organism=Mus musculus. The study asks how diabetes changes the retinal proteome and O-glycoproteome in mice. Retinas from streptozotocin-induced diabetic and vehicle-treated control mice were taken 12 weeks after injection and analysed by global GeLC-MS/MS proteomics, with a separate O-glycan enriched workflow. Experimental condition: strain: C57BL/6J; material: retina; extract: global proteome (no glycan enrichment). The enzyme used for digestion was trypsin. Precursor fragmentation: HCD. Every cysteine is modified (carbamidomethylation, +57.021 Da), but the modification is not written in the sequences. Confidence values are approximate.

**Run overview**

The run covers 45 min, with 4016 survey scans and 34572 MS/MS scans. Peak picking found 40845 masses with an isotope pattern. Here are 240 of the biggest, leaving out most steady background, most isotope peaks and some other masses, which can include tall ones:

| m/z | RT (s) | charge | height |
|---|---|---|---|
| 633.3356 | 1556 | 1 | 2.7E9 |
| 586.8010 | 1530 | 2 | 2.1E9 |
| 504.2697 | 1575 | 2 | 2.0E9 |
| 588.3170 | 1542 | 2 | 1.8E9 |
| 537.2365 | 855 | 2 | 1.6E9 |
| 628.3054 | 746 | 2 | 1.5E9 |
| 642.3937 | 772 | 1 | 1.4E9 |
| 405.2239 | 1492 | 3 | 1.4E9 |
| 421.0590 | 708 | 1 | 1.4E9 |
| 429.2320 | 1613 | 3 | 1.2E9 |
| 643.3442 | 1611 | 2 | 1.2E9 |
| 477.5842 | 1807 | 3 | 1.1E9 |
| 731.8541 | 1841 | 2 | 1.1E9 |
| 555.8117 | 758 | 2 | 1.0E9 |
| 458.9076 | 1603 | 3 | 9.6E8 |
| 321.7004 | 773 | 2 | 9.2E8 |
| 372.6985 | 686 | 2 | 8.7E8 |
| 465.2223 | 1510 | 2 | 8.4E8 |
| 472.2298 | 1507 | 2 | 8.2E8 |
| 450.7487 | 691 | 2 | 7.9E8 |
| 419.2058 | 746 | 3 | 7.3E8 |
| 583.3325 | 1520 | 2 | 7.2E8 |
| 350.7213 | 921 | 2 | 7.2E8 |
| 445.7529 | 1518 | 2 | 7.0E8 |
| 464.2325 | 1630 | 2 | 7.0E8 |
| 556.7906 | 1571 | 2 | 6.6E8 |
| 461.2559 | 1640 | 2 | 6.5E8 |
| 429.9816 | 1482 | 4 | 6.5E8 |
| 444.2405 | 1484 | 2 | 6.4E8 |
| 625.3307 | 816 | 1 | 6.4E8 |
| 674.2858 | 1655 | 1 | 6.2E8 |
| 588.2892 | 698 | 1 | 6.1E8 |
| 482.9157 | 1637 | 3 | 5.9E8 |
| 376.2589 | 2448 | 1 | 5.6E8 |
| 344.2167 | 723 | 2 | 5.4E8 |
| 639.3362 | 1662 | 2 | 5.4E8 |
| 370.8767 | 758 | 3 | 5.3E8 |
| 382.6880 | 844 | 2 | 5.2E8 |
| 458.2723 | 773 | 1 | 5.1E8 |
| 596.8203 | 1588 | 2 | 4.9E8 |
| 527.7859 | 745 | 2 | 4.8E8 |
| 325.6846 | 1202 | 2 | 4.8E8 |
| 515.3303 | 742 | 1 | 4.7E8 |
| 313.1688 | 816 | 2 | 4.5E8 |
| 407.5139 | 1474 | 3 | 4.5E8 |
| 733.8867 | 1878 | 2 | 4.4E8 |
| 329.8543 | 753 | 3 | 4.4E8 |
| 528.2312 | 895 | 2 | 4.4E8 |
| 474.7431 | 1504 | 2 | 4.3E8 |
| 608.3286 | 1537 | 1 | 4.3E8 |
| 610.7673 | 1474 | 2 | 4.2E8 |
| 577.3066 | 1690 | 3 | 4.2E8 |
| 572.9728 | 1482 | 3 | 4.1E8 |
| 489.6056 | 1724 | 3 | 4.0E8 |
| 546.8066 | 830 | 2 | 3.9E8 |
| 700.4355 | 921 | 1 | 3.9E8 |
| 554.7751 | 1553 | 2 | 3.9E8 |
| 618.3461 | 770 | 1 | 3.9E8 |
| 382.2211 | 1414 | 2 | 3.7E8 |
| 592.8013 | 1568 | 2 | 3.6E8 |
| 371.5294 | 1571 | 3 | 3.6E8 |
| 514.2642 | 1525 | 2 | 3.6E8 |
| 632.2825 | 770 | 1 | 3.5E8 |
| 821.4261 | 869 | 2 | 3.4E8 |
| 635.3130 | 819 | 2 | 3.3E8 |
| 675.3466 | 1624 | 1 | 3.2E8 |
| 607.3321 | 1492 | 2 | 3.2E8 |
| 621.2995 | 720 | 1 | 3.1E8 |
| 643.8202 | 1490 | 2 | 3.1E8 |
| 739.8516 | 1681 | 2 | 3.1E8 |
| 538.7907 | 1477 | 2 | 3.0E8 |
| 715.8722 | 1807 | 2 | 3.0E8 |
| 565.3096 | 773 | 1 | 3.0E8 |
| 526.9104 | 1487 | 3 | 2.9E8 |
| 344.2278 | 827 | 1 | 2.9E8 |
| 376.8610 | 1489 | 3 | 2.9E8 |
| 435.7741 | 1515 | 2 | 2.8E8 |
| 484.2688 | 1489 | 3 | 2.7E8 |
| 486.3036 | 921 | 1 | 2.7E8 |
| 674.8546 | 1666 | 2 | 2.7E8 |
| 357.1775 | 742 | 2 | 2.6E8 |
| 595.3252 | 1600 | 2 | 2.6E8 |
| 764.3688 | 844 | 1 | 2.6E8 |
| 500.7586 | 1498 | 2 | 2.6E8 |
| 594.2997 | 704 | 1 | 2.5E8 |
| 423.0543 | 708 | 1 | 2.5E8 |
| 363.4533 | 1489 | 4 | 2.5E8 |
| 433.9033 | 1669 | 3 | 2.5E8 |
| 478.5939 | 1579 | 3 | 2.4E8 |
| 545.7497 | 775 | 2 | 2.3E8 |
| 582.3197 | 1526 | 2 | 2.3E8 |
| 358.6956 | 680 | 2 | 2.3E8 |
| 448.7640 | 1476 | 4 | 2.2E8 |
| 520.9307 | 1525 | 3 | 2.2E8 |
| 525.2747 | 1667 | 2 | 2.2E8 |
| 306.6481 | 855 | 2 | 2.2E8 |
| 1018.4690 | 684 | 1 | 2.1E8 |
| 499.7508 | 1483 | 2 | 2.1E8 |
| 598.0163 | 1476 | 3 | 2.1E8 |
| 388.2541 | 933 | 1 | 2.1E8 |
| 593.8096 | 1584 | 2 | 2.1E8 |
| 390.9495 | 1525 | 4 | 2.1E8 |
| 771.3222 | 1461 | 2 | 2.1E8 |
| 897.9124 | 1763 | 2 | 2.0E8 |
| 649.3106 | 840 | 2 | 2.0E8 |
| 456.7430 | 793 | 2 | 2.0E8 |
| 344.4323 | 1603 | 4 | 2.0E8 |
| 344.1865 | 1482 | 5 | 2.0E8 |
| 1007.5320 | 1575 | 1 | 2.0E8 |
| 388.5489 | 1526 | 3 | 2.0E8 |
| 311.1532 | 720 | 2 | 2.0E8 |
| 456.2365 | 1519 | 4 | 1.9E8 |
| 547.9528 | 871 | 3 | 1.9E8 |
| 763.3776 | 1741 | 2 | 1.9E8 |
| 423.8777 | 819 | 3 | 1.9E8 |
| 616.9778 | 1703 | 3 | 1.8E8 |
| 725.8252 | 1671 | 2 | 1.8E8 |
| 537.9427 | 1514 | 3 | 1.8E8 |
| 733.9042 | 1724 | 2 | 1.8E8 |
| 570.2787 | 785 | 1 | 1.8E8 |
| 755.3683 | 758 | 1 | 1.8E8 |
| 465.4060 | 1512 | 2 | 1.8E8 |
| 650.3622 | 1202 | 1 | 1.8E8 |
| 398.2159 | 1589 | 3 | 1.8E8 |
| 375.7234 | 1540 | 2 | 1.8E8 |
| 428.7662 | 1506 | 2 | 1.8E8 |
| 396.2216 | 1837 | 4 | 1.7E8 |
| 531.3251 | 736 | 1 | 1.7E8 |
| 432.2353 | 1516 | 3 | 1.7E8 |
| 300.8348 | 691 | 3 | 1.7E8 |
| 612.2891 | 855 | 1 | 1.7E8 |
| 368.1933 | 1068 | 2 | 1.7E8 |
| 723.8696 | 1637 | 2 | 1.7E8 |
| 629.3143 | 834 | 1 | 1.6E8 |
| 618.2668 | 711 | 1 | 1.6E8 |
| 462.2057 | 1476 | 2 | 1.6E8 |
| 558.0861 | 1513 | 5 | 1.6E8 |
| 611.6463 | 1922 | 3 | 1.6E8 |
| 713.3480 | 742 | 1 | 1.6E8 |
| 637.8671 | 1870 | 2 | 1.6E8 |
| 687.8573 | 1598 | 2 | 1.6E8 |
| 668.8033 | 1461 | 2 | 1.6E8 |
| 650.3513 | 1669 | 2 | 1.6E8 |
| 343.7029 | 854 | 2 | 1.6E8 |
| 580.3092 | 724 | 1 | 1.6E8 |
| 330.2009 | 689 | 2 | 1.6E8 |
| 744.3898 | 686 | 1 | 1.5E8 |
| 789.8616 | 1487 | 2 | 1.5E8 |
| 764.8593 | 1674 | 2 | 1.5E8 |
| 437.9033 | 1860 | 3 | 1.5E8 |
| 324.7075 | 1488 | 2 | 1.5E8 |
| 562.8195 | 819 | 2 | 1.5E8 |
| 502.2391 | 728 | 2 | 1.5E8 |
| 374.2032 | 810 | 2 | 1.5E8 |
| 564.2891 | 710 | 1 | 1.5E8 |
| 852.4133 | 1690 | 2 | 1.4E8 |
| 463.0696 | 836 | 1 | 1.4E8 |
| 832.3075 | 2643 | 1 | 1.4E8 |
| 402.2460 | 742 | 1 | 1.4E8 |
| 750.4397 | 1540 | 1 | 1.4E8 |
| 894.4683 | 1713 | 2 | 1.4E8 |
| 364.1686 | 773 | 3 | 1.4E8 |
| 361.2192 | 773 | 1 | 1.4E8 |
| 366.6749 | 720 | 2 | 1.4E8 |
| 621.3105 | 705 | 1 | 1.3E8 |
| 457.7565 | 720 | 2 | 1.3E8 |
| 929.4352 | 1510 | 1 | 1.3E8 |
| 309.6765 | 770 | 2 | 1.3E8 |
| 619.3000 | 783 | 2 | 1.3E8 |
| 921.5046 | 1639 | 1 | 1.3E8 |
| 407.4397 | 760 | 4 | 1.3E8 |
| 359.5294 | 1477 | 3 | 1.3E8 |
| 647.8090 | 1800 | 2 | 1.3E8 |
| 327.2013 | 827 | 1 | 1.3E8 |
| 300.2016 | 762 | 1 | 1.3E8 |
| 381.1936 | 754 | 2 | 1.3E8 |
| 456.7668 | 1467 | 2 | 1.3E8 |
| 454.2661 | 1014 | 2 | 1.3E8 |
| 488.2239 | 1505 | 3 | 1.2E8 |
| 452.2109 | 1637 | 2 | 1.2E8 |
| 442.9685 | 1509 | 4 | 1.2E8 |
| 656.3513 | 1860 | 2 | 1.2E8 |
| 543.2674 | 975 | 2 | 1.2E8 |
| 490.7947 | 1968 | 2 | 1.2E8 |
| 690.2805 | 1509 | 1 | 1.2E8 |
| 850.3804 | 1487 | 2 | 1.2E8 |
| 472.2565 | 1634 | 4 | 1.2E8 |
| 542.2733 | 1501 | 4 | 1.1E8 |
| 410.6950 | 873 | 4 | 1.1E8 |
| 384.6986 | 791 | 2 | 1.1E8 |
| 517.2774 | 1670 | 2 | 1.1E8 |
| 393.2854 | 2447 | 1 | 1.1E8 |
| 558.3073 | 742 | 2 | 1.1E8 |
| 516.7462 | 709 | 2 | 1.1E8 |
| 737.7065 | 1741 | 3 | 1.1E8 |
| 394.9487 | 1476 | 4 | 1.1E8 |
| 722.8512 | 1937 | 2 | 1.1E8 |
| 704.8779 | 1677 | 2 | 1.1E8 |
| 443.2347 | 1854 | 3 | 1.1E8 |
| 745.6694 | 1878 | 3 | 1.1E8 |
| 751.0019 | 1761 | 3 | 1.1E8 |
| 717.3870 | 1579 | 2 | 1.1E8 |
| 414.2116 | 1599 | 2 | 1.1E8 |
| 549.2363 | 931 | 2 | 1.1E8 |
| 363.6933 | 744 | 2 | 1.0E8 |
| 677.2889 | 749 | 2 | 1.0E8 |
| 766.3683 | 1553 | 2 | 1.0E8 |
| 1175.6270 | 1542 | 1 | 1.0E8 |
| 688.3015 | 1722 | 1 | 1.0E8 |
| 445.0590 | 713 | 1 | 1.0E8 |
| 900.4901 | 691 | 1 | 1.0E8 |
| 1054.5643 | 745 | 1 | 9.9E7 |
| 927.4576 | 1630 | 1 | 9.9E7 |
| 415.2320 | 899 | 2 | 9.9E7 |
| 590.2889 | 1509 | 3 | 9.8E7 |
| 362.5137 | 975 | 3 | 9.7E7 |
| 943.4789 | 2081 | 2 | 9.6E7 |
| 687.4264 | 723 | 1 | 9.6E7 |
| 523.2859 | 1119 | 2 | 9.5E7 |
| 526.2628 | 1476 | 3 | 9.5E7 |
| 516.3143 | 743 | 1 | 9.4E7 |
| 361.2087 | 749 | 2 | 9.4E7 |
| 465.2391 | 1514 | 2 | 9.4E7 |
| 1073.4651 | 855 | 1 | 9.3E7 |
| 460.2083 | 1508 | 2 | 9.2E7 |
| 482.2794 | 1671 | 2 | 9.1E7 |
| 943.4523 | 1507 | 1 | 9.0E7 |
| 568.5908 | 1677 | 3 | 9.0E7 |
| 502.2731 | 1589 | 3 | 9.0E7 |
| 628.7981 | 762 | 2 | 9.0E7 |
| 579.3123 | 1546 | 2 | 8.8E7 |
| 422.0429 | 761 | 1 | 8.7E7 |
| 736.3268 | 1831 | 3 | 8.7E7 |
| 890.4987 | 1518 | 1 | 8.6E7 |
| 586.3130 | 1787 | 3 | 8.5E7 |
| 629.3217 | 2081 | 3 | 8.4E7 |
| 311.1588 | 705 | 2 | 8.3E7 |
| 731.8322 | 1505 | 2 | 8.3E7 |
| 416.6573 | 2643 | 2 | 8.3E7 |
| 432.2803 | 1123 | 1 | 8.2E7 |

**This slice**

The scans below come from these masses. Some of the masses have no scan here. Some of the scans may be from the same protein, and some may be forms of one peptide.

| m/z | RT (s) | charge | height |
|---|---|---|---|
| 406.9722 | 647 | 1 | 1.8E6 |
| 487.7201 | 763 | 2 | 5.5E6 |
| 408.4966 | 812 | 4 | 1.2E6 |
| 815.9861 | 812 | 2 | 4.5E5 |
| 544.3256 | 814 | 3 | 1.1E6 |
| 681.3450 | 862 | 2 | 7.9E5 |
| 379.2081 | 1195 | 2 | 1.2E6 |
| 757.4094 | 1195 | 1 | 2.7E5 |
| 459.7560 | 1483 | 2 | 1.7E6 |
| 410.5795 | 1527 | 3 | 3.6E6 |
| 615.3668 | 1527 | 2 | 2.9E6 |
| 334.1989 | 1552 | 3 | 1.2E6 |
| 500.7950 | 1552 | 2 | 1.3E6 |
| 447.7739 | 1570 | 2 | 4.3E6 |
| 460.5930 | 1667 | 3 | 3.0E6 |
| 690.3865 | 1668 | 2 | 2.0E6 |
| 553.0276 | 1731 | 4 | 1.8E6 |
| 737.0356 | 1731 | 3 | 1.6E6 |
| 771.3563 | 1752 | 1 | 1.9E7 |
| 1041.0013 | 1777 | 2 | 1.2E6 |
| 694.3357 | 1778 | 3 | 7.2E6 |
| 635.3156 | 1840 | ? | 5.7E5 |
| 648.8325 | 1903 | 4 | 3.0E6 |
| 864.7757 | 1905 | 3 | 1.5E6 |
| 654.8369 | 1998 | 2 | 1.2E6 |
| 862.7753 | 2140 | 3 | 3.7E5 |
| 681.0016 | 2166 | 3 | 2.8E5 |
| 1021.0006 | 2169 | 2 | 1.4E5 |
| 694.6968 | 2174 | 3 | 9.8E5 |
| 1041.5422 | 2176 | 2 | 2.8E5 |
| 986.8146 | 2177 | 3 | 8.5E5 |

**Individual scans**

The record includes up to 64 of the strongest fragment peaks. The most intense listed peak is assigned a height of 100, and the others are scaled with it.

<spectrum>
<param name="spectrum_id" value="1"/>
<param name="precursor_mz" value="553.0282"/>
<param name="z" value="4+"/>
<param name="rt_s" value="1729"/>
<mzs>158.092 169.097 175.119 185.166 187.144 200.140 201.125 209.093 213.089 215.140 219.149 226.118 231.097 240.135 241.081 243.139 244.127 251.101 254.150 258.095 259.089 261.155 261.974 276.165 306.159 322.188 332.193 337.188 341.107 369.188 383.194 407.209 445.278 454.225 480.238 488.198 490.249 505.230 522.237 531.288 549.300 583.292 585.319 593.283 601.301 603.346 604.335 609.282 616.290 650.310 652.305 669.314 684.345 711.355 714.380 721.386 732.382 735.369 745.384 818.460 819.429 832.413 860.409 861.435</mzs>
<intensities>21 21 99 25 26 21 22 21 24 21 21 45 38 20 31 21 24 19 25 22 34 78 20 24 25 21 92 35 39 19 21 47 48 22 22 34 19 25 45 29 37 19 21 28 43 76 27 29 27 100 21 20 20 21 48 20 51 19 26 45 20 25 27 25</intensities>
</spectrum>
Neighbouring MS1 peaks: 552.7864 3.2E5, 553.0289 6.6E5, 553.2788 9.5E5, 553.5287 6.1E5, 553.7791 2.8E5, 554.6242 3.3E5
Marked peaks:
m/z 240.135: b2-18
m/z 244.127: y2-17
m/z 261.155: y2
m/z 332.193: y3
m/z 407.209: b7-17^2+
m/z 445.278: y4
m/z 480.238: b8^2+
m/z 488.198: b4
m/z 603.346: y6
m/z 609.282: b10^2+
m/z 616.290: b5
m/z 650.310: b17^3+
m/z 711.355: b6-18
m/z 714.380: y7-18
m/z 732.382: y7
Ranked matches:
  KEDDKLTEEEFIEGTLANK, probability 99%
Source protein: Recoverin (Rcvrn, P34057)

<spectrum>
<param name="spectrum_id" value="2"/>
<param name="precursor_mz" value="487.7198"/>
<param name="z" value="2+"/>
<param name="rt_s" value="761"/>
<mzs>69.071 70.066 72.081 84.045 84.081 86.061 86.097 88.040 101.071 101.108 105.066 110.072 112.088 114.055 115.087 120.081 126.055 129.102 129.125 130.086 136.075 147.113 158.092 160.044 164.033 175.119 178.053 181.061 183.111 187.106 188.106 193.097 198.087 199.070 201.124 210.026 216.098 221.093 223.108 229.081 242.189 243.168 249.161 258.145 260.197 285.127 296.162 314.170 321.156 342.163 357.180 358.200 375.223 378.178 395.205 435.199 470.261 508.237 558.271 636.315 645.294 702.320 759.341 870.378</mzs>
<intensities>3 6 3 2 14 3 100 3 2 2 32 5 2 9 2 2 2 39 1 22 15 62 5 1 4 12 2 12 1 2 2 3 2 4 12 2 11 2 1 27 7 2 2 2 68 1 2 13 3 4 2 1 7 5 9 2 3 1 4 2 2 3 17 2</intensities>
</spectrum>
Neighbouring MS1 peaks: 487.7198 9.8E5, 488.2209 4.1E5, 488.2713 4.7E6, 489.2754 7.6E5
Marked peaks:
m/z 84.045: imm(Q-17)
m/z 101.071: imm(Q)
m/z 112.088: imm(R-17)
m/z 136.075: imm(Y)
m/z 158.092: y1-17
m/z 175.119: y1
m/z 198.087: b2-18
m/z 199.070: b2-17
m/z 216.098: b2
m/z 321.156: y2-17
m/z 378.178: y3-17
m/z 395.205: y3
m/z 435.199: y8-18^2+
m/z 558.271: y4
m/z 645.294: y5
m/z 702.320: y6
m/z 759.341: y7
m/z 870.378: y8-17
Ranked matches:
  SQGGSYGYR, probability 99%
Source protein: Cold-inducible RNA-binding protein (Cirbp, P60824)

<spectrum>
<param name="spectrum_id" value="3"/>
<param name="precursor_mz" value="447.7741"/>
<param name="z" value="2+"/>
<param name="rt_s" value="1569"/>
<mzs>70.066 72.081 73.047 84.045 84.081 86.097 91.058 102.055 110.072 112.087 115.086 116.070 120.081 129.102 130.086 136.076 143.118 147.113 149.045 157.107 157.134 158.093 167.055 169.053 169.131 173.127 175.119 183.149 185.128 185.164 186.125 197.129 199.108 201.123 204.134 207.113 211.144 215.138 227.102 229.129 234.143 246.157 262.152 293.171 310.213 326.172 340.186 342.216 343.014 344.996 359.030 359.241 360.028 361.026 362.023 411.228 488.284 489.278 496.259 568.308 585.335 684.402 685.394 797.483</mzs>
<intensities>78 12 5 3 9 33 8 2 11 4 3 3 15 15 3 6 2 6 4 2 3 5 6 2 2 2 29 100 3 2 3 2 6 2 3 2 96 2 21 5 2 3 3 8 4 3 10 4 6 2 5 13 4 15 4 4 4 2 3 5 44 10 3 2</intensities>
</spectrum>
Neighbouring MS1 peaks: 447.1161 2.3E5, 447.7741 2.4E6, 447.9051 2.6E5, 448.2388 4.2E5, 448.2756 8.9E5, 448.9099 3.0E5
Marked peaks:
m/z 70.066: imm(P)
m/z 72.081: imm(V)
m/z 84.045: imm(E-18)
m/z 86.097: imm(L/I)
m/z 102.055: imm(E)
m/z 112.087: imm(R-17)
m/z 157.107: y1-18
m/z 157.134: int IA-28
m/z 158.093: y1-17
m/z 175.119: y1
m/z 183.149: a2
m/z 185.128: int IA
m/z 197.129: int VP
m/z 199.108: int PE-28
m/z 211.144: b2
m/z 227.102: int PE
m/z 229.129: y2-17
m/z 246.157: y2
m/z 293.171: y5^2+
m/z 310.213: b3
m/z 326.172: int VPE
m/z 340.186: int PEI
m/z 342.216: y3-17
m/z 359.241: y3
m/z 488.284: y4
m/z 568.308: y5-17
m/z 585.335: y5
m/z 684.402: y6
m/z 797.483: y7
Ranked matches:
  PLVPEIAR, probability 99%
Source protein: Ubiquitin-conjugating enzyme E2 D2 (Ube2d2, P62838) (or a close relative)

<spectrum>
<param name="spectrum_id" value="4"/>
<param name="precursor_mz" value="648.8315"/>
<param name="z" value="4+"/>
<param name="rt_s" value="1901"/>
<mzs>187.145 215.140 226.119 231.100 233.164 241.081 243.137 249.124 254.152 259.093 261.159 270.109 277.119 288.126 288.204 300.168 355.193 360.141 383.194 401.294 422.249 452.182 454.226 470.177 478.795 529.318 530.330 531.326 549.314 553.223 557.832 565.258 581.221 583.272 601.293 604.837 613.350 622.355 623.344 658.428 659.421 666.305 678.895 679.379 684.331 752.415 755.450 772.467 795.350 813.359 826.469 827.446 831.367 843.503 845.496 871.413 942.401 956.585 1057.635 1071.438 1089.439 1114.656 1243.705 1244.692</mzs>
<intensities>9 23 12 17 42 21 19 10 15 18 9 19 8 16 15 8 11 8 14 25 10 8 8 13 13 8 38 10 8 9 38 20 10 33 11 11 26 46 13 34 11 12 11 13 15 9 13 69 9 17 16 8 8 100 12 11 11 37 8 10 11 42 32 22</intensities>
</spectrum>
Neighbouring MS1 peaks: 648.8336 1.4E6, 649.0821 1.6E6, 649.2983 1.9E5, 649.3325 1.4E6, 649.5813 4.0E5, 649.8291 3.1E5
Marked peaks:
m/z 187.145: int LT-28
m/z 215.140: int LT
m/z 233.164: int FI-28
m/z 241.081: int EE-18
m/z 249.124: int EF-28
m/z 259.093: int EE
m/z 261.159: int FI
m/z 277.119: int EF
m/z 288.204: y2
m/z 360.141: int TEE
m/z 401.294: y3
m/z 422.249: y7^2+
m/z 478.795: y8^2+
m/z 529.318: y9^2+
m/z 530.330: y4
m/z 549.314: y10-17^2+
m/z 557.832: y10^2+
m/z 583.272: b5-18
m/z 601.293: b5
m/z 613.350: y11-18^2+
m/z 622.355: y11^2+
m/z 658.428: y5
m/z 666.305: b11-18^2+
m/z 678.895: y12^2+
m/z 684.331: b6-18
m/z 755.450: y6-17
m/z 772.467: y6
m/z 813.359: b7-18
m/z 826.469: y7-17
m/z 831.367: b7
m/z 843.503: y7
m/z 942.401: b8-18
m/z 956.585: y8
m/z 1057.635: y9
m/z 1071.438: b9-18
m/z 1089.439: b9
m/z 1114.656: y10
m/z 1243.705: y11
Ranked matches:
  EDDKLTEEEFIEGTLANKEILR, probability 99%
Source protein: Recoverin (Rcvrn, P34057)

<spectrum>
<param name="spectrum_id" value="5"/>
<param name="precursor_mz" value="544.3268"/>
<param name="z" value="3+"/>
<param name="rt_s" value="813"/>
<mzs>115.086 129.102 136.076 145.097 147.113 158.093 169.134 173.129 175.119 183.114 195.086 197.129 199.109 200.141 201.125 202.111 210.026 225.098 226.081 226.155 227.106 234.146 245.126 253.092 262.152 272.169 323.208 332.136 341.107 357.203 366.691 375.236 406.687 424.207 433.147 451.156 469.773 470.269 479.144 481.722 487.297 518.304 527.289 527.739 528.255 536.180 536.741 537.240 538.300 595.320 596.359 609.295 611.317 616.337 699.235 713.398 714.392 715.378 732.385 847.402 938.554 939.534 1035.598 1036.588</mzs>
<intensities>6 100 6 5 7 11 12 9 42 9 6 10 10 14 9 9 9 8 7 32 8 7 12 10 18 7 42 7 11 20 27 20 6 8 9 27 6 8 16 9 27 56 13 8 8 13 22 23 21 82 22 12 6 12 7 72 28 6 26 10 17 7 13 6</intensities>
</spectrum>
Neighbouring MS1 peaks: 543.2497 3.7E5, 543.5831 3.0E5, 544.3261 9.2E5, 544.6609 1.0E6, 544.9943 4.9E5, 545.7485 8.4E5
Marked peaks:
m/z 158.093: y1-17
m/z 173.129: a2
m/z 175.119: y1
m/z 183.114: b2-18
m/z 201.125: b2
m/z 272.169: y2
m/z 323.208: int PPK
m/z 357.203: y6^2+
m/z 469.773: y8^2+
m/z 470.269: y4-17
m/z 487.297: y4
m/z 518.304: y9^2+
m/z 616.337: y5
m/z 713.398: y6
m/z 938.554: y8
m/z 1035.598: y9
Ranked matches:
  LSAKPVPPKPESKPR, probability 99%
Source protein: High mobility group nucleosome-binding domain-containing protein 3 (Hmgn3, Q9DCB1)
Another precursor seems to contribute: HNERQDDHGYISR [z=3] - y2 262.152, y3 375.236, y4 538.300, y5 595.320, y6 732.385

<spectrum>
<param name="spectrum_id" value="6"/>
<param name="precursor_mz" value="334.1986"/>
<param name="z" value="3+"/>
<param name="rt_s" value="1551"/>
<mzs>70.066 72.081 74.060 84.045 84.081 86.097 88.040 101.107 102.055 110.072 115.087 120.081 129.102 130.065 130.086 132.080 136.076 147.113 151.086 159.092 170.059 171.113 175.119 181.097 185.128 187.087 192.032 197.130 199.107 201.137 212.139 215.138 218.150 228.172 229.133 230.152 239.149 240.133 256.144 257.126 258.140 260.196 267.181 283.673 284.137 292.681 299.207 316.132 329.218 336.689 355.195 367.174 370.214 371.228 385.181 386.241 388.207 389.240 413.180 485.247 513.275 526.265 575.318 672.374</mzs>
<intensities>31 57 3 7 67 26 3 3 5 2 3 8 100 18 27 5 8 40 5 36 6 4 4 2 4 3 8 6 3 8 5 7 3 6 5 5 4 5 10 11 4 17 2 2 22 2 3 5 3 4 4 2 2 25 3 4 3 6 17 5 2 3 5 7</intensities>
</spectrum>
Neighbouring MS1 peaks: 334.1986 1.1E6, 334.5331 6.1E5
Marked peaks:
m/z 70.066: imm(P)
m/z 72.081: imm(V)
m/z 74.060: y1^2+
m/z 84.045: imm(E-18)
m/z 84.081: imm(K-17)
m/z 86.097: imm(L/I)
m/z 101.107: imm(K)
m/z 102.055: imm(E)
m/z 129.102: y1-18
m/z 130.086: y1-17
m/z 147.113: y1
m/z 159.092: imm(W)
m/z 171.113: int TP-28
m/z 181.097: int TP-18
m/z 199.107: int TP
m/z 228.172: b2
m/z 256.144: int PW-28
m/z 260.196: y2
m/z 284.137: int PW
m/z 316.132: int WE
m/z 329.218: b3
m/z 336.689: y5^2+
m/z 371.228: y3-18
m/z 389.240: y3
m/z 413.180: int PWE
m/z 526.265: int PWEL
m/z 575.318: y4
m/z 672.374: y5
Ranked matches:
  VKTPWELK, probability 99%
Source protein: ATP synthase F(0) complex subunit 8 (Mtatp8, P03930)

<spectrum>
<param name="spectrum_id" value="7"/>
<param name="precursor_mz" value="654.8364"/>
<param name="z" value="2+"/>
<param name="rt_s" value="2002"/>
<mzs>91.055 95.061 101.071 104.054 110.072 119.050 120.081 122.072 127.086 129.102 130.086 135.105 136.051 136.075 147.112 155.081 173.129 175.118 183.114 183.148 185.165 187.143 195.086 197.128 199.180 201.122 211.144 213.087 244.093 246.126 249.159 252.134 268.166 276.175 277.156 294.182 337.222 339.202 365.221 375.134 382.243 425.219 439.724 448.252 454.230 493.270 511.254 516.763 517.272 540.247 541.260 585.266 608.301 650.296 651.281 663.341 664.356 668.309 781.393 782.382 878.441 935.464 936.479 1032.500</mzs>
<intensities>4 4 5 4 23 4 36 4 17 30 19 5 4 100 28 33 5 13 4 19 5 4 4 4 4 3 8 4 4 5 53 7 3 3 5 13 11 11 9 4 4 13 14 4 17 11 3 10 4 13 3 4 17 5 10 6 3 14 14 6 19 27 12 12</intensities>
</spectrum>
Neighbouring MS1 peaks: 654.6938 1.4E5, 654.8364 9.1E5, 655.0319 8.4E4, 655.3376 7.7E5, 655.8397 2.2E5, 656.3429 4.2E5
Marked peaks:
m/z 101.071: imm(Q)
m/z 104.054: imm(M)
m/z 120.081: imm(F)
m/z 127.086: int PG-28
m/z 129.102: y1-18
m/z 130.086: y1-17
m/z 136.075: imm(Y)
m/z 147.112: y1
m/z 155.081: int PG
m/z 183.148: int LP-28
m/z 211.144: int LP
m/z 244.093: int QD
m/z 249.159: a2
m/z 252.134: int PGP
m/z 268.166: int LPG
m/z 277.156: b2
m/z 294.182: y2
m/z 339.202: int PLQ
m/z 365.221: int LPGP
m/z 375.134: int QDM
m/z 425.219: y3
m/z 439.724: y7^2+
m/z 454.230: int PLQD
m/z 516.763: y9^2+
m/z 540.247: y4
m/z 585.266: int PLQDM
m/z 608.301: int PGPLQD
m/z 650.296: y5-18
m/z 651.281: y5-17
m/z 668.309: y5
m/z 781.393: y6
m/z 878.441: y7
m/z 935.464: y8
m/z 1032.500: y9
Ranked matches:
  YLPGPLQDMFK, probability 99%
Source protein: Complexin-2 (Cplx2, P84086) (or a close relative)

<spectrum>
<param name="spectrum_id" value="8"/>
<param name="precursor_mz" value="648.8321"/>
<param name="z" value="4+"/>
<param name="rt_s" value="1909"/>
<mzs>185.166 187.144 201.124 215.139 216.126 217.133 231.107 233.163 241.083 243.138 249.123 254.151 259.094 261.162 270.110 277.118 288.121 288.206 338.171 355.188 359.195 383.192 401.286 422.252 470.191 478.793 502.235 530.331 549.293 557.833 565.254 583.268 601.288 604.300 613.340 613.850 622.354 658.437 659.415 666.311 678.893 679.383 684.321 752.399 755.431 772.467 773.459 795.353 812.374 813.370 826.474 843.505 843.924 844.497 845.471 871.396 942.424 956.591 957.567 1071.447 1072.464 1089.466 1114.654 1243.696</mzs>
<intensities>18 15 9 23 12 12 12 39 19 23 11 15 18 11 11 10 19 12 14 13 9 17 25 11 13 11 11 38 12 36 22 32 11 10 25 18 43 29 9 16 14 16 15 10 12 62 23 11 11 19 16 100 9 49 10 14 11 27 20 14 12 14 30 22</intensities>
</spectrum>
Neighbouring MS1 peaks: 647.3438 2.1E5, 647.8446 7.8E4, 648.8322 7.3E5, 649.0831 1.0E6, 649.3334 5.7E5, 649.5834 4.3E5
The same precursor as scan 4 and at about the same time. Shared peaks include scan 4's y7^2+, y8, y8^2+, y10, y10^2+, y11, y11^2+ and y12^2+.
Marked peaks:
m/z 187.144: int LT-28
m/z 215.139: int LT
m/z 233.163: int FI-28
m/z 241.083: int EE-18
m/z 249.123: int EF-28
m/z 259.094: int EE
m/z 261.162: int FI
m/z 270.110: int EGT-18
m/z 277.118: int EF
m/z 288.121: int EGT
m/z 288.206: y2
m/z 401.286: y3
m/z 422.252: y7^2+
m/z 470.191: b4-18
m/z 478.793: y8^2+
m/z 530.331: y4
m/z 557.833: y10^2+
m/z 583.268: b5-18
m/z 601.288: b5
m/z 613.340: y11-18^2+
m/z 613.850: y11-17^2+
m/z 622.354: y11^2+
m/z 658.437: y5
m/z 666.311: b11-18^2+
m/z 678.893: y12^2+
m/z 684.321: b6-18
m/z 755.431: y6-17
m/z 772.467: y6
m/z 813.370: b7-18
m/z 826.474: y7-17
m/z 843.505: y7
m/z 942.424: b8-18
m/z 956.591: y8
m/z 1071.447: b9-18
m/z 1089.466: b9
m/z 1114.654: y10
m/z 1243.696: y11
Ranked matches:
  EDDKLTEEEFIEGTLANKEILR, probability 99%
Source protein: Recoverin (Rcvrn, P34057)

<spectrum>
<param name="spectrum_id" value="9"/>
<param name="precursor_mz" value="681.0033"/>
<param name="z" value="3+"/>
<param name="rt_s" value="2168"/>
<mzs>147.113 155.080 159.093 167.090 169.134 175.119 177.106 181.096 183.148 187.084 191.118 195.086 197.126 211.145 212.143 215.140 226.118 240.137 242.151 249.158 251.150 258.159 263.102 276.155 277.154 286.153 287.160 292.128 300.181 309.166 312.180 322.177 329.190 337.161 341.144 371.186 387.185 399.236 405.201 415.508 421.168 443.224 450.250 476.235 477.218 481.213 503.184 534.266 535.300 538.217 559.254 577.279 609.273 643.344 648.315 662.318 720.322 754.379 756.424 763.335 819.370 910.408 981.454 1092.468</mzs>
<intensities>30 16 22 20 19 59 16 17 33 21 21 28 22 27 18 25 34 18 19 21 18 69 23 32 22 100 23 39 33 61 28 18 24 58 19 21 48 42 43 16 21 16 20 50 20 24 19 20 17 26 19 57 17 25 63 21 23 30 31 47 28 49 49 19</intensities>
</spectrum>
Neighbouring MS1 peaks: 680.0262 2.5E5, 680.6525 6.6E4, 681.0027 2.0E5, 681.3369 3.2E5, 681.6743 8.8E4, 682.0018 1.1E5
Marked peaks:
m/z 147.113: y1
m/z 159.093: imm(W)
m/z 258.159: a2
m/z 276.155: y2
m/z 286.153: b2
m/z 387.185: y3-18
m/z 399.236: b3
m/z 405.201: y3
m/z 421.168: int YQE
m/z 476.235: y4
m/z 577.279: y5
m/z 648.315: y6
m/z 763.335: y7
m/z 910.408: y8
m/z 981.454: y9
m/z 1092.468: y10-17
Ranked matches:
  VWLYQELQAFDATAEEK, probability 99%
Source protein: ABPBG7 (Scgb2b7, D3YYY1)

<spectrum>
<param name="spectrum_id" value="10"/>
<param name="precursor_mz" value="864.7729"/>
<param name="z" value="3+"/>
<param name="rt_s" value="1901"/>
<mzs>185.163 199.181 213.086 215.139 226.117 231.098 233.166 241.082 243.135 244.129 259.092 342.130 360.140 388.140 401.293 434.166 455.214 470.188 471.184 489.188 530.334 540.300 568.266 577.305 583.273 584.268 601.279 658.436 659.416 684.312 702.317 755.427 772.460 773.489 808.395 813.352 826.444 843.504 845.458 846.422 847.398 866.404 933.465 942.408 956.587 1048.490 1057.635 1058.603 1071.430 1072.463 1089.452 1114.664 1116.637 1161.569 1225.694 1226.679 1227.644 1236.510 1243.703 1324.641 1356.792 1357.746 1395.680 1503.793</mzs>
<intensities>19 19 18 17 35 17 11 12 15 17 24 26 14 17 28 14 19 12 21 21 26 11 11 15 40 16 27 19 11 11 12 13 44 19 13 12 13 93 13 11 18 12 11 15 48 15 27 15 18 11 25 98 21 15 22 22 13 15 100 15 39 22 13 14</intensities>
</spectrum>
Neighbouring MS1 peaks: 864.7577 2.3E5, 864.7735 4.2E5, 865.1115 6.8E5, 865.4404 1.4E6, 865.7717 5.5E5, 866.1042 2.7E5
The same neutral mass as scan 4, at another charge and at about the same time. The peaks in common include that scan's y4, y5, y6, y7, y8, y9, y10 and y11.
Marked peaks:
m/z 213.086: int TE-18
m/z 215.139: int LT
m/z 231.098: int TE
m/z 241.082: int EE-18
m/z 243.135: int IE
m/z 244.129: int DK
m/z 259.092: int EE
m/z 342.130: int TEE-18
m/z 360.140: int TEE
m/z 401.293: y3
m/z 470.188: b4-18
m/z 530.334: y4
m/z 583.273: b5-18
m/z 601.279: b5
m/z 658.436: y5
m/z 684.312: b6-18
m/z 702.317: b6
m/z 755.427: y6-17
m/z 772.460: y6
m/z 813.352: b7-18
m/z 843.504: y7
m/z 866.404: b15-18^2+
m/z 942.408: b8-18
m/z 956.587: y8
m/z 1057.635: y9
m/z 1071.430: b9-18
m/z 1089.452: b9
m/z 1114.664: y10
m/z 1225.694: y11-18
m/z 1226.679: y11-17
m/z 1236.510: b10
m/z 1243.703: y11
m/z 1356.792: y12
Ranked matches:
  EDDKLTEEEFIEGTLANKEILR, probability 99%
Source protein: Recoverin (Rcvrn, P34057)

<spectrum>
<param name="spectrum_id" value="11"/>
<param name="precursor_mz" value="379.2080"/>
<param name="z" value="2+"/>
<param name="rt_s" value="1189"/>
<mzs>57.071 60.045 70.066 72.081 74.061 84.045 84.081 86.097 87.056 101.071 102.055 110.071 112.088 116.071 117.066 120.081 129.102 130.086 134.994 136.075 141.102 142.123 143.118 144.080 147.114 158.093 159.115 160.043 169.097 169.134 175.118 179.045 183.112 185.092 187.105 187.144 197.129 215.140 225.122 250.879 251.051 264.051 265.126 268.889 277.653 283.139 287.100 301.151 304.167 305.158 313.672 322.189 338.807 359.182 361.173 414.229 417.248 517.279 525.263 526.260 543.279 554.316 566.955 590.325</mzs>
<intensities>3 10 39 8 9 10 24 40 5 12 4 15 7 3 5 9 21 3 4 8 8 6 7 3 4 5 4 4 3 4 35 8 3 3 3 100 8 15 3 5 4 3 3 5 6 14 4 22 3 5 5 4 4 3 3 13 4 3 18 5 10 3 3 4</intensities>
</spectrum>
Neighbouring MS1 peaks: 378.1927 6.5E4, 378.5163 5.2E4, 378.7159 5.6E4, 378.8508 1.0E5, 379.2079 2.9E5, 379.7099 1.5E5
Marked peaks:
m/z 74.061: a1
m/z 84.045: imm(E-18)
m/z 84.081: imm(K-17)
m/z 86.097: imm(L/I)
m/z 102.055: imm(E)
m/z 129.102: y1-18
m/z 130.086: y1-17
m/z 147.114: y1
m/z 187.144: a2
m/z 197.129: b2-18
m/z 215.140: b2
m/z 283.139: y3-18
m/z 301.151: y3
m/z 525.263: y5-18
m/z 543.279: y5
Ranked matches:
  TIELD(-18.01)GK, probability 85%
Source protein: Ras-related protein Rab-1A (Rab1a, P62821) (or a close relative)

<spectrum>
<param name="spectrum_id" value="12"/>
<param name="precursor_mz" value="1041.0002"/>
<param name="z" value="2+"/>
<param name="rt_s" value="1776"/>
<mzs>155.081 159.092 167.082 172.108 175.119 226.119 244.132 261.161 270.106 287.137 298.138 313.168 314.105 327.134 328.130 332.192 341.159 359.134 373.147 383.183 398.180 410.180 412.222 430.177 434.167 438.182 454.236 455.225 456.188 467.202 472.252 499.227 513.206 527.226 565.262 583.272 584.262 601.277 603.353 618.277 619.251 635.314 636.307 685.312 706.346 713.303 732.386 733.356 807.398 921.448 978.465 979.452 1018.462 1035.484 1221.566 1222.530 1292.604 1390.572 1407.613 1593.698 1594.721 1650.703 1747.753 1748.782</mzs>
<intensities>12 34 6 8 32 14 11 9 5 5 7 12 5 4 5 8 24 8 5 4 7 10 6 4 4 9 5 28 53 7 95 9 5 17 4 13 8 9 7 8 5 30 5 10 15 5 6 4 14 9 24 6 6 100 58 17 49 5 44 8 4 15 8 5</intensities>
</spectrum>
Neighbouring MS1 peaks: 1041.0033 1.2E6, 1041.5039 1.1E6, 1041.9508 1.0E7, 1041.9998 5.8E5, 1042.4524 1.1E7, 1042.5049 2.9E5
Compared with scan 1, this peptide measures about 128.10 Da lighter. Shared peaks include that scan's y2, y3, y6 and y7.
Marked peaks:
m/z 244.132: y2-17
m/z 261.161: y2
m/z 332.192: y3
m/z 583.272: b5-18
m/z 584.262: b5-17
m/z 601.277: b5
m/z 603.353: y6
m/z 685.312: b6-17
m/z 732.386: y7
Ranked matches:
  EDDKLTEEEFIEGTLANK, probability 90%
Source protein: Recoverin (Rcvrn, P34057)
Another precursor seems to contribute: GDYPGWDAWGGNTAYPAER [z=2] - y1 175.119, y4 472.252, y5 635.314, y7 807.398, y9 978.465, y10 1035.484, y11 1221.566, y12 1292.604, y14 1593.698

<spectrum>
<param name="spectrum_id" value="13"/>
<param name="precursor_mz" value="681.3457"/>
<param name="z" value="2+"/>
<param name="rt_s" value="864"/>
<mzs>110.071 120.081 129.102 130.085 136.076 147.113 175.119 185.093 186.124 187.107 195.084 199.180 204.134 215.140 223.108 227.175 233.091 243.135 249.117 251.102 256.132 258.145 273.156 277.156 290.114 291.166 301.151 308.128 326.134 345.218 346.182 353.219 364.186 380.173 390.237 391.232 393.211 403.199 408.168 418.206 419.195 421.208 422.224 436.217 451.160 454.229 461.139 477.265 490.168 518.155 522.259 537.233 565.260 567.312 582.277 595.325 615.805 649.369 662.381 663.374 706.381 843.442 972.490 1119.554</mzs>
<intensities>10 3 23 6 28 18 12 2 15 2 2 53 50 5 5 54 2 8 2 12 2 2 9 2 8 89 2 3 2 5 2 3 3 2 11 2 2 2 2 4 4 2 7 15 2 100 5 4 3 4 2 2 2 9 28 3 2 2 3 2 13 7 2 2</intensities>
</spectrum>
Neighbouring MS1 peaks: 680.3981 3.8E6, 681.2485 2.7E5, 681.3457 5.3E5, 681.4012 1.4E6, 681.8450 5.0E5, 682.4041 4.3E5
Marked peaks:
m/z 110.071: imm(H)
m/z 120.081: imm(F)
m/z 175.119: y1
m/z 215.140: a2
m/z 243.135: b2
m/z 422.224: y8^2+
m/z 615.805: y11-18^2+
m/z 649.369: y6
m/z 706.381: y7
m/z 843.442: y8
m/z 972.490: y9
m/z 1119.554: y10
Ranked matches:
  IEFEHGTTSGKR, probability 90%
Source protein: Fas apoptotic inhibitory molecule 1 (Faim, Q9WUD8)

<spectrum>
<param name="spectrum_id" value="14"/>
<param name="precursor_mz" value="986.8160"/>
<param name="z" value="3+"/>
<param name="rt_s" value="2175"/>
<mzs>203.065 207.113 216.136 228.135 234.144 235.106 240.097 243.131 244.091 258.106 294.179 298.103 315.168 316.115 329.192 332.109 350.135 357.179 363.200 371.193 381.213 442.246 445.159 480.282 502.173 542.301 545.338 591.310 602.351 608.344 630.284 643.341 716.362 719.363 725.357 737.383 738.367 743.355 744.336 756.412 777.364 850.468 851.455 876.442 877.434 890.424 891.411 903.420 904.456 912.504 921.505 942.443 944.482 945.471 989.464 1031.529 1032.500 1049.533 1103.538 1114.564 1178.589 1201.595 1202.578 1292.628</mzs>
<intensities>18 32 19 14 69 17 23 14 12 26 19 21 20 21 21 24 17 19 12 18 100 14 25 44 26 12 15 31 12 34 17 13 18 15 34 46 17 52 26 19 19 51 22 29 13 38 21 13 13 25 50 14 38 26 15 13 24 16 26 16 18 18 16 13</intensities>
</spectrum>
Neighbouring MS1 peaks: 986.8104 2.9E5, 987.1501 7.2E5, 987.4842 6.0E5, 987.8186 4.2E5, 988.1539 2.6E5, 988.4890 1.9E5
Marked peaks:
m/z 203.065: int SD
m/z 207.113: int SF-28
m/z 216.136: y2-18
m/z 228.135: int QV
m/z 234.144: y2
m/z 235.106: int SF
m/z 240.097: int EQ-18
m/z 244.091: int NE
m/z 258.106: int EQ
m/z 298.103: b3-18
m/z 315.168: int EGK
m/z 316.115: b3
m/z 332.109: int SDE
m/z 350.135: int SFD
m/z 357.179: int EQV
m/z 363.200: y3-18
m/z 371.193: int LEQ
m/z 381.213: y3
m/z 445.159: b4
m/z 480.282: y4
m/z 502.173: b5
m/z 591.310: y5-17
m/z 608.344: y5
m/z 630.284: b6
m/z 719.363: y6-18
m/z 725.357: b7-18
m/z 737.383: y6
m/z 743.355: b7
m/z 850.468: y7
m/z 890.424: b8
m/z 921.505: y8
m/z 1103.538: b11
m/z 1178.589: y10
m/z 1292.628: y11
Ranked matches:
  (+42.01)-ASDEGKLFVGGLSFDTNEQALEQVFSK, probability 99%
Source protein: Cold-inducible RNA-binding protein (Cirbp, P60824)

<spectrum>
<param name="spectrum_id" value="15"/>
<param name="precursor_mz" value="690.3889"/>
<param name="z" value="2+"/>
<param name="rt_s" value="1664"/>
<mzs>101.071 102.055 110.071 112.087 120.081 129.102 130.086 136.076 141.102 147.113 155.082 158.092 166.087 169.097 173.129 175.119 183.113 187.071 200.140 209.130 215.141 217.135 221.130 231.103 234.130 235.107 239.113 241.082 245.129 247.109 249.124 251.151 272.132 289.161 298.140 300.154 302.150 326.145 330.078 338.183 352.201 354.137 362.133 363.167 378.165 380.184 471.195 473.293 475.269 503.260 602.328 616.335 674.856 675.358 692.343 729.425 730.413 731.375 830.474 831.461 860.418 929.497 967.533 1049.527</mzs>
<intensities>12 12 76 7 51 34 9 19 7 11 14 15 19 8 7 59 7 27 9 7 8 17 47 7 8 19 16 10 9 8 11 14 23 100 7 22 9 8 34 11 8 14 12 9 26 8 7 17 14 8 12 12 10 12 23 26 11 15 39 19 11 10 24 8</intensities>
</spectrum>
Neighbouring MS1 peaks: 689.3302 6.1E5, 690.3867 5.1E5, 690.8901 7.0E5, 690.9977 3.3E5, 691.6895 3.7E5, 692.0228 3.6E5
Marked peaks:
m/z 102.055: a1
m/z 110.071: imm(H)
m/z 112.087: imm(R-17)
m/z 158.092: y1-17
m/z 175.119: y1
m/z 187.071: b2
m/z 272.132: y2-17
m/z 289.161: y2
m/z 300.154: b3
m/z 352.201: int IHT
m/z 475.269: y8-18^2+
m/z 503.260: y4
m/z 616.335: y5
m/z 729.425: y6
m/z 830.474: y7
m/z 967.533: y8
Ranked matches:
  EGIIHTLIVDNR, probability 99%
Source protein: Fas apoptotic inhibitory molecule 1 (Faim, Q9WUD8)

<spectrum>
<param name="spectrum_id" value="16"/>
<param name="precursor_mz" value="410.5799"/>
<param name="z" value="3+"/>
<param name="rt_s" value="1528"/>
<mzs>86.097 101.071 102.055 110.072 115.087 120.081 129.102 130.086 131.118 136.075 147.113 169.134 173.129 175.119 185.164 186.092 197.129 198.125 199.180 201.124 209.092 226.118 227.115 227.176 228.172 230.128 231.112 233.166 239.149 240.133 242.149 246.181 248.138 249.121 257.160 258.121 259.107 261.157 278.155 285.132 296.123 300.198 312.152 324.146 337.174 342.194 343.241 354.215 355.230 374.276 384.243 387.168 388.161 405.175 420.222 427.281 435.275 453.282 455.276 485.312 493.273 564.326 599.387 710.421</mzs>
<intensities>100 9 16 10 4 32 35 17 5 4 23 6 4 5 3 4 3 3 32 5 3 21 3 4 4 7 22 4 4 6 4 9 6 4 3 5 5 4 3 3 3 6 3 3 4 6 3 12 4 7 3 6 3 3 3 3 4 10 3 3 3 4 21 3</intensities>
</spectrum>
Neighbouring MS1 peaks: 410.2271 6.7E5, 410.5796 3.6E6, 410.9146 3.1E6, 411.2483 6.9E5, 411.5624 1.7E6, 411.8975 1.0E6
Marked peaks:
m/z 86.097: imm(L/I)
m/z 101.071: imm(Q)
m/z 102.055: imm(E)
m/z 120.081: imm(F)
m/z 129.102: y1-18
m/z 130.086: y1-17
m/z 147.113: y1
m/z 198.125: int PQ-28
m/z 199.180: a2
m/z 226.118: int PQ
m/z 227.176: b2
m/z 228.172: y2-18
m/z 242.149: int IQ
m/z 246.181: y2
m/z 257.160: int QK
m/z 300.198: y5^2+
m/z 354.215: int PQK
m/z 355.230: b3
m/z 374.276: y3
m/z 387.168: int QFE-18
m/z 405.175: int QFE
m/z 453.282: int PQKV
m/z 485.312: y4-17
m/z 493.273: y8-18^2+
m/z 599.387: y5
m/z 710.421: y6-18
Ranked matches:
  LIQFEPQKVK, probability 99%
Source protein: Recoverin (Rcvrn, P34057)

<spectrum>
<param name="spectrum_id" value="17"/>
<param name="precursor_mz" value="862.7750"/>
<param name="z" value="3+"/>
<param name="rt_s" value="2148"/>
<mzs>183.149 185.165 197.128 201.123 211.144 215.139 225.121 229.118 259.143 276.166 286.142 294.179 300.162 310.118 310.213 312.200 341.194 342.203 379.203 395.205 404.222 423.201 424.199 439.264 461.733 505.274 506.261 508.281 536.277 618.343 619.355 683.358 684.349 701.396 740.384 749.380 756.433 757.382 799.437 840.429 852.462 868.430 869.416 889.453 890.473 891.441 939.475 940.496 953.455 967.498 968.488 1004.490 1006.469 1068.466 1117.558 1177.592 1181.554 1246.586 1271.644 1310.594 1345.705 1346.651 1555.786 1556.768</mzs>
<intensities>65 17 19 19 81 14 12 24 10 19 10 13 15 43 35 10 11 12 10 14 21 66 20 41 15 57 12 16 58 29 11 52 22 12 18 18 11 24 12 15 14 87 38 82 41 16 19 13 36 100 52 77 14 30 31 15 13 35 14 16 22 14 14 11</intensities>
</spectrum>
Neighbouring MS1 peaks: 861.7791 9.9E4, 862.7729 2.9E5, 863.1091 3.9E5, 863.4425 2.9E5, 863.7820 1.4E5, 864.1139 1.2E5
Marked peaks:
m/z 259.143: y2-17
m/z 276.166: y2
m/z 310.118: b3
m/z 310.213: int VPL
m/z 342.203: int LVE
m/z 395.205: a4
m/z 404.222: y3
m/z 423.201: b4
m/z 505.274: y4
m/z 536.277: b5
m/z 683.358: b6
m/z 701.396: y6-64
m/z 740.384: b7
m/z 868.430: b8
m/z 889.453: y8-64
m/z 953.455: y8
m/z 967.498: b9
m/z 1068.466: y9
m/z 1181.554: y10
m/z 1310.594: y11
Ranked matches:
  DGHLLFGQVPLVEIDGMM(+15.99)LTQTR, probability 55%
  DGHLLFGQVPLVEIDGM(+15.99)MLTQTR, probability 40%
The peaks do not settle the modification site.
Source protein: Glutathione S-transferase A4 (Gsta4, P24472)

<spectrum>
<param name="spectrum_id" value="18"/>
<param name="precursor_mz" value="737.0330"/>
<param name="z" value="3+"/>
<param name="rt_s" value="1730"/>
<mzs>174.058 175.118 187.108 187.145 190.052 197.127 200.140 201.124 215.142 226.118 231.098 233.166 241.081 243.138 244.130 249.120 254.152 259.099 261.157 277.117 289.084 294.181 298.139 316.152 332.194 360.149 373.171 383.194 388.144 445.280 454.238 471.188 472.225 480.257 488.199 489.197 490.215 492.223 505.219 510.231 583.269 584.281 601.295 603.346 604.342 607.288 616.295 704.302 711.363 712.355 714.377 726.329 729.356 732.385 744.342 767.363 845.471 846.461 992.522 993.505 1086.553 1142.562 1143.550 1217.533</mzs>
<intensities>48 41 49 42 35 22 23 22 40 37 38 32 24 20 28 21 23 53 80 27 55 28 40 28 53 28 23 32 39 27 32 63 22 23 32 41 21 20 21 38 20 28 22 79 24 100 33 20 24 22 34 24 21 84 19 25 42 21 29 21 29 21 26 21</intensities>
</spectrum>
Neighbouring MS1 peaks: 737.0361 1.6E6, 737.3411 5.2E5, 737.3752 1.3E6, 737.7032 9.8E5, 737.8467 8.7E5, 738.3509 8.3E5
The same neutral mass as scan 1, at another charge and at about the same time. The peaks in common include scan 1's b4, b5, y2, y3, y4, y6 and y7.
Marked peaks:
m/z 244.130: y2-17
m/z 261.157: y2
m/z 332.194: y3
m/z 373.171: b3
m/z 445.280: y4
m/z 488.199: b4
m/z 603.346: y6
m/z 616.295: b5
m/z 711.363: b6-18
m/z 712.355: b6-17
m/z 714.377: y7-18
m/z 732.385: y7
m/z 845.471: y8
m/z 992.522: y9
m/z 1217.533: b10
Ranked matches:
  KEDDKLTEEEFIEGTLANK, probability 99%
Source protein: Recoverin (Rcvrn, P34057)

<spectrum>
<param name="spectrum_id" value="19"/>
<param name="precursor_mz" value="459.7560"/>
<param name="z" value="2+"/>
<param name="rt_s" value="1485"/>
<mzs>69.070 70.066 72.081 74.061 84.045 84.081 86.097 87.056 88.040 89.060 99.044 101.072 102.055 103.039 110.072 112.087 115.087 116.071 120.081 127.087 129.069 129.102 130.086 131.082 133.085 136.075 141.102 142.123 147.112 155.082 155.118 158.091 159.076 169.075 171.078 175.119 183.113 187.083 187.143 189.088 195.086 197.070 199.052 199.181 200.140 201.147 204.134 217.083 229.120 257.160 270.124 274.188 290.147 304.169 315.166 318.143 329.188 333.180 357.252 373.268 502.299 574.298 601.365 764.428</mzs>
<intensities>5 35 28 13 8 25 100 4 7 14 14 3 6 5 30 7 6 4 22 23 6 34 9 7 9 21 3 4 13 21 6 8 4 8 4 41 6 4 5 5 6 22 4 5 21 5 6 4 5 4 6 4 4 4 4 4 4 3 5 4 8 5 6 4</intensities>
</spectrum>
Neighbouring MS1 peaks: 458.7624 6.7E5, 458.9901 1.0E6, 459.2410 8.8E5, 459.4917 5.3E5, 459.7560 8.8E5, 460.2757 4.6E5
Marked peaks:
m/z 70.066: imm(P)
m/z 72.081: imm(V)
m/z 84.045: imm(E-18)
m/z 102.055: imm(E)
m/z 112.087: imm(R-17)
m/z 127.087: a2
m/z 136.075: imm(Y)
m/z 155.082: b2
m/z 158.091: y1-17
m/z 175.119: y1
m/z 257.160: y2-17
m/z 274.188: y2
m/z 290.147: a3
m/z 318.143: b3
m/z 502.299: y4
m/z 601.365: y5
m/z 764.428: y6
Ranked matches:
  GPYVEVVR, probability 95%
Source protein: Glutathione S-transferase A4 (Gsta4, P24472)

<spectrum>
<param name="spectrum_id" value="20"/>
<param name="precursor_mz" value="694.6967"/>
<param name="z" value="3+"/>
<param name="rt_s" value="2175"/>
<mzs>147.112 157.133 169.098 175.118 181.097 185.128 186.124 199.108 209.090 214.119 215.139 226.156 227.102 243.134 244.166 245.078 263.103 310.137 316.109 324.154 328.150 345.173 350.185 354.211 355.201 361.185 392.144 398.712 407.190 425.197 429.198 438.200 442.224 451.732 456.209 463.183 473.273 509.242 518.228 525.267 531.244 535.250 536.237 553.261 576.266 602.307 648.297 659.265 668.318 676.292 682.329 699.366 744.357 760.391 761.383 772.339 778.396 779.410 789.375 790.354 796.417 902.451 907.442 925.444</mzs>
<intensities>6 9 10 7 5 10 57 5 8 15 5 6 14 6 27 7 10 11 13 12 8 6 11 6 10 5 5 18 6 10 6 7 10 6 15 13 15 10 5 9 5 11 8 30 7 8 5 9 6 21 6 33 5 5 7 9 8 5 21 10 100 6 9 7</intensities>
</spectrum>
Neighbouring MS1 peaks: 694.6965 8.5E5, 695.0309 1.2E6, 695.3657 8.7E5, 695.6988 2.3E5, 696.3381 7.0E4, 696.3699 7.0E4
Marked peaks:
m/z 147.112: y1
m/z 157.133: int AI-28
m/z 185.128: int AI
m/z 186.124: a2
m/z 199.108: int EP-28
m/z 209.090: int EP-18
m/z 214.119: b2
m/z 215.139: int LE-28
m/z 226.156: y2-18
m/z 227.102: int EP
m/z 243.134: int LE
m/z 244.166: y2
m/z 245.078: int DE
m/z 263.103: int FD
m/z 310.137: int PET-18
m/z 324.154: int EPP
m/z 328.150: int PET
m/z 350.185: y6^2+
m/z 354.211: y3-18
m/z 355.201: y3-17
m/z 361.185: b3
m/z 392.144: int FDE
m/z 398.712: y7^2+
m/z 429.198: int DEAI
m/z 456.209: int PETQ
m/z 463.183: int FDEA
m/z 473.273: y4
m/z 553.261: int PPETQ
m/z 602.307: y5
m/z 648.297: a6
m/z 659.265: b6-17
m/z 676.292: b6
m/z 682.329: y6-17
m/z 699.366: y6
m/z 761.383: a7
m/z 772.339: b7-17
m/z 778.396: y7-18
m/z 789.375: b7
m/z 796.417: y7
m/z 902.451: b8
m/z 907.442: y8-18
m/z 925.444: y8
Ranked matches:
  NVFDEAILAALEPPETQPK, probability 99%
Source protein: a variant or close relative of Cell division control protein 42 homolog (Cdc42, P60766)

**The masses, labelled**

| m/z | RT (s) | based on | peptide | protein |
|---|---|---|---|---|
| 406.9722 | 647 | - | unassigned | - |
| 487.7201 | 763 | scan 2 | SQGGSYGYR | Cirbp |
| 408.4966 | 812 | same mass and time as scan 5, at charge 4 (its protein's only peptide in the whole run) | LSAKPVPPKPESKPR | Hmgn3 (rests on one peptide) |
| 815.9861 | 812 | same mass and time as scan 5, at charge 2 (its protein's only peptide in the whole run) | LSAKPVPPKPESKPR | Hmgn3 (rests on one peptide) |
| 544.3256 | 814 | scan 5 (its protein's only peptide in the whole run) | LSAKPVPPKPESKPR | Hmgn3 (rests on one peptide) |
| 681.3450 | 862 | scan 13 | IEFEHGTTSGKR | Faim |
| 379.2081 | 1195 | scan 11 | TIELD(-18.01)GK | Rab1a (or a close relative) |
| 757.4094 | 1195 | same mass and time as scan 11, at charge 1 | TIELD(-18.01)GK | Rab1a (or a close relative) |
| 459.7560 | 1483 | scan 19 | GPYVEVVR | Gsta4 |
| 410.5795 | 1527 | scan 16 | LIQFEPQKVK | Rcvrn |
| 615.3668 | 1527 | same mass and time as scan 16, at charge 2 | LIQFEPQKVK | Rcvrn |
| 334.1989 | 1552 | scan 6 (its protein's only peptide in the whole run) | VKTPWELK | Mtatp8 (rests on one peptide) |
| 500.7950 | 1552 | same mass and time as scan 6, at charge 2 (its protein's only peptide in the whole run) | VKTPWELK | Mtatp8 (rests on one peptide) |
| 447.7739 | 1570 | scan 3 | PLVPEIAR | Ube2d2 (or a close relative) |
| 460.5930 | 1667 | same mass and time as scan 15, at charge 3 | EGIIHTLIVDNR | Faim |
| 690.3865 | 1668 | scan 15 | EGIIHTLIVDNR | Faim |
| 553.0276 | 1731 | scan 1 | KEDDKLTEEEFIEGTLANK | Rcvrn |
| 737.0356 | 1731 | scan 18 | KEDDKLTEEEFIEGTLANK | Rcvrn |
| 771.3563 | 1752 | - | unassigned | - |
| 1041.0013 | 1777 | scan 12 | EDDKLTEEEFIEGTLANK | Rcvrn |
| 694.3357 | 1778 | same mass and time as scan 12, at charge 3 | EDDKLTEEEFIEGTLANK | Rcvrn |
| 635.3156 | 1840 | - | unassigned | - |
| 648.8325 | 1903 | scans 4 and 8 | EDDKLTEEEFIEGTLANKEILR | Rcvrn |
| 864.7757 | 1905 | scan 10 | EDDKLTEEEFIEGTLANKEILR | Rcvrn |
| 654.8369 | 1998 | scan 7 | YLPGPLQDMFK | Cplx2 (or a close relative) |
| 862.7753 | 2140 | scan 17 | DGHLLFGQVPLVEIDGMM(+15.99)LTQTR (site uncertain) | Gsta4 |
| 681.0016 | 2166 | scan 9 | VWLYQELQAFDATAEEK | Scgb2b7 |
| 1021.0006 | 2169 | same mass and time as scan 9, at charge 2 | VWLYQELQAFDATAEEK | Scgb2b7 |
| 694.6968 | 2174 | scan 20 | NVFDEAILAALEPPETQPK | a variant or close relative of Cdc42 |
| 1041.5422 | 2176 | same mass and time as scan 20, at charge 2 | NVFDEAILAALEPPETQPK | a variant or close relative of Cdc42 |
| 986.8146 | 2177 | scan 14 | (+42.01)-ASDEGKLFVGGLSFDTNEQALEQVFSK | Cirbp |

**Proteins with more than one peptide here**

- Scans 1, 4, 8, 10, 12, 16 and 18: 4 peptides of Recoverin (Rcvrn, P34057). These scans cover residues 162-194 of its 202 residues.
- Scans 2 and 14: 2 peptides of Cold-inducible RNA-binding protein (Cirbp, P60824). These scans cover residues 2-28 and 146-154 of its 172 residues.
- Scans 13 and 15: 2 peptides of Fas apoptotic inhibitory molecule 1 (Faim, Q9WUD8). These scans cover residues 19-30 and 161-172 of its 179 residues.
- Scans 17 and 19: 2 peptides of Glutathione S-transferase A4 (Gsta4, P24472). These scans cover residues 47-69 and 210-217 of its 222 residues.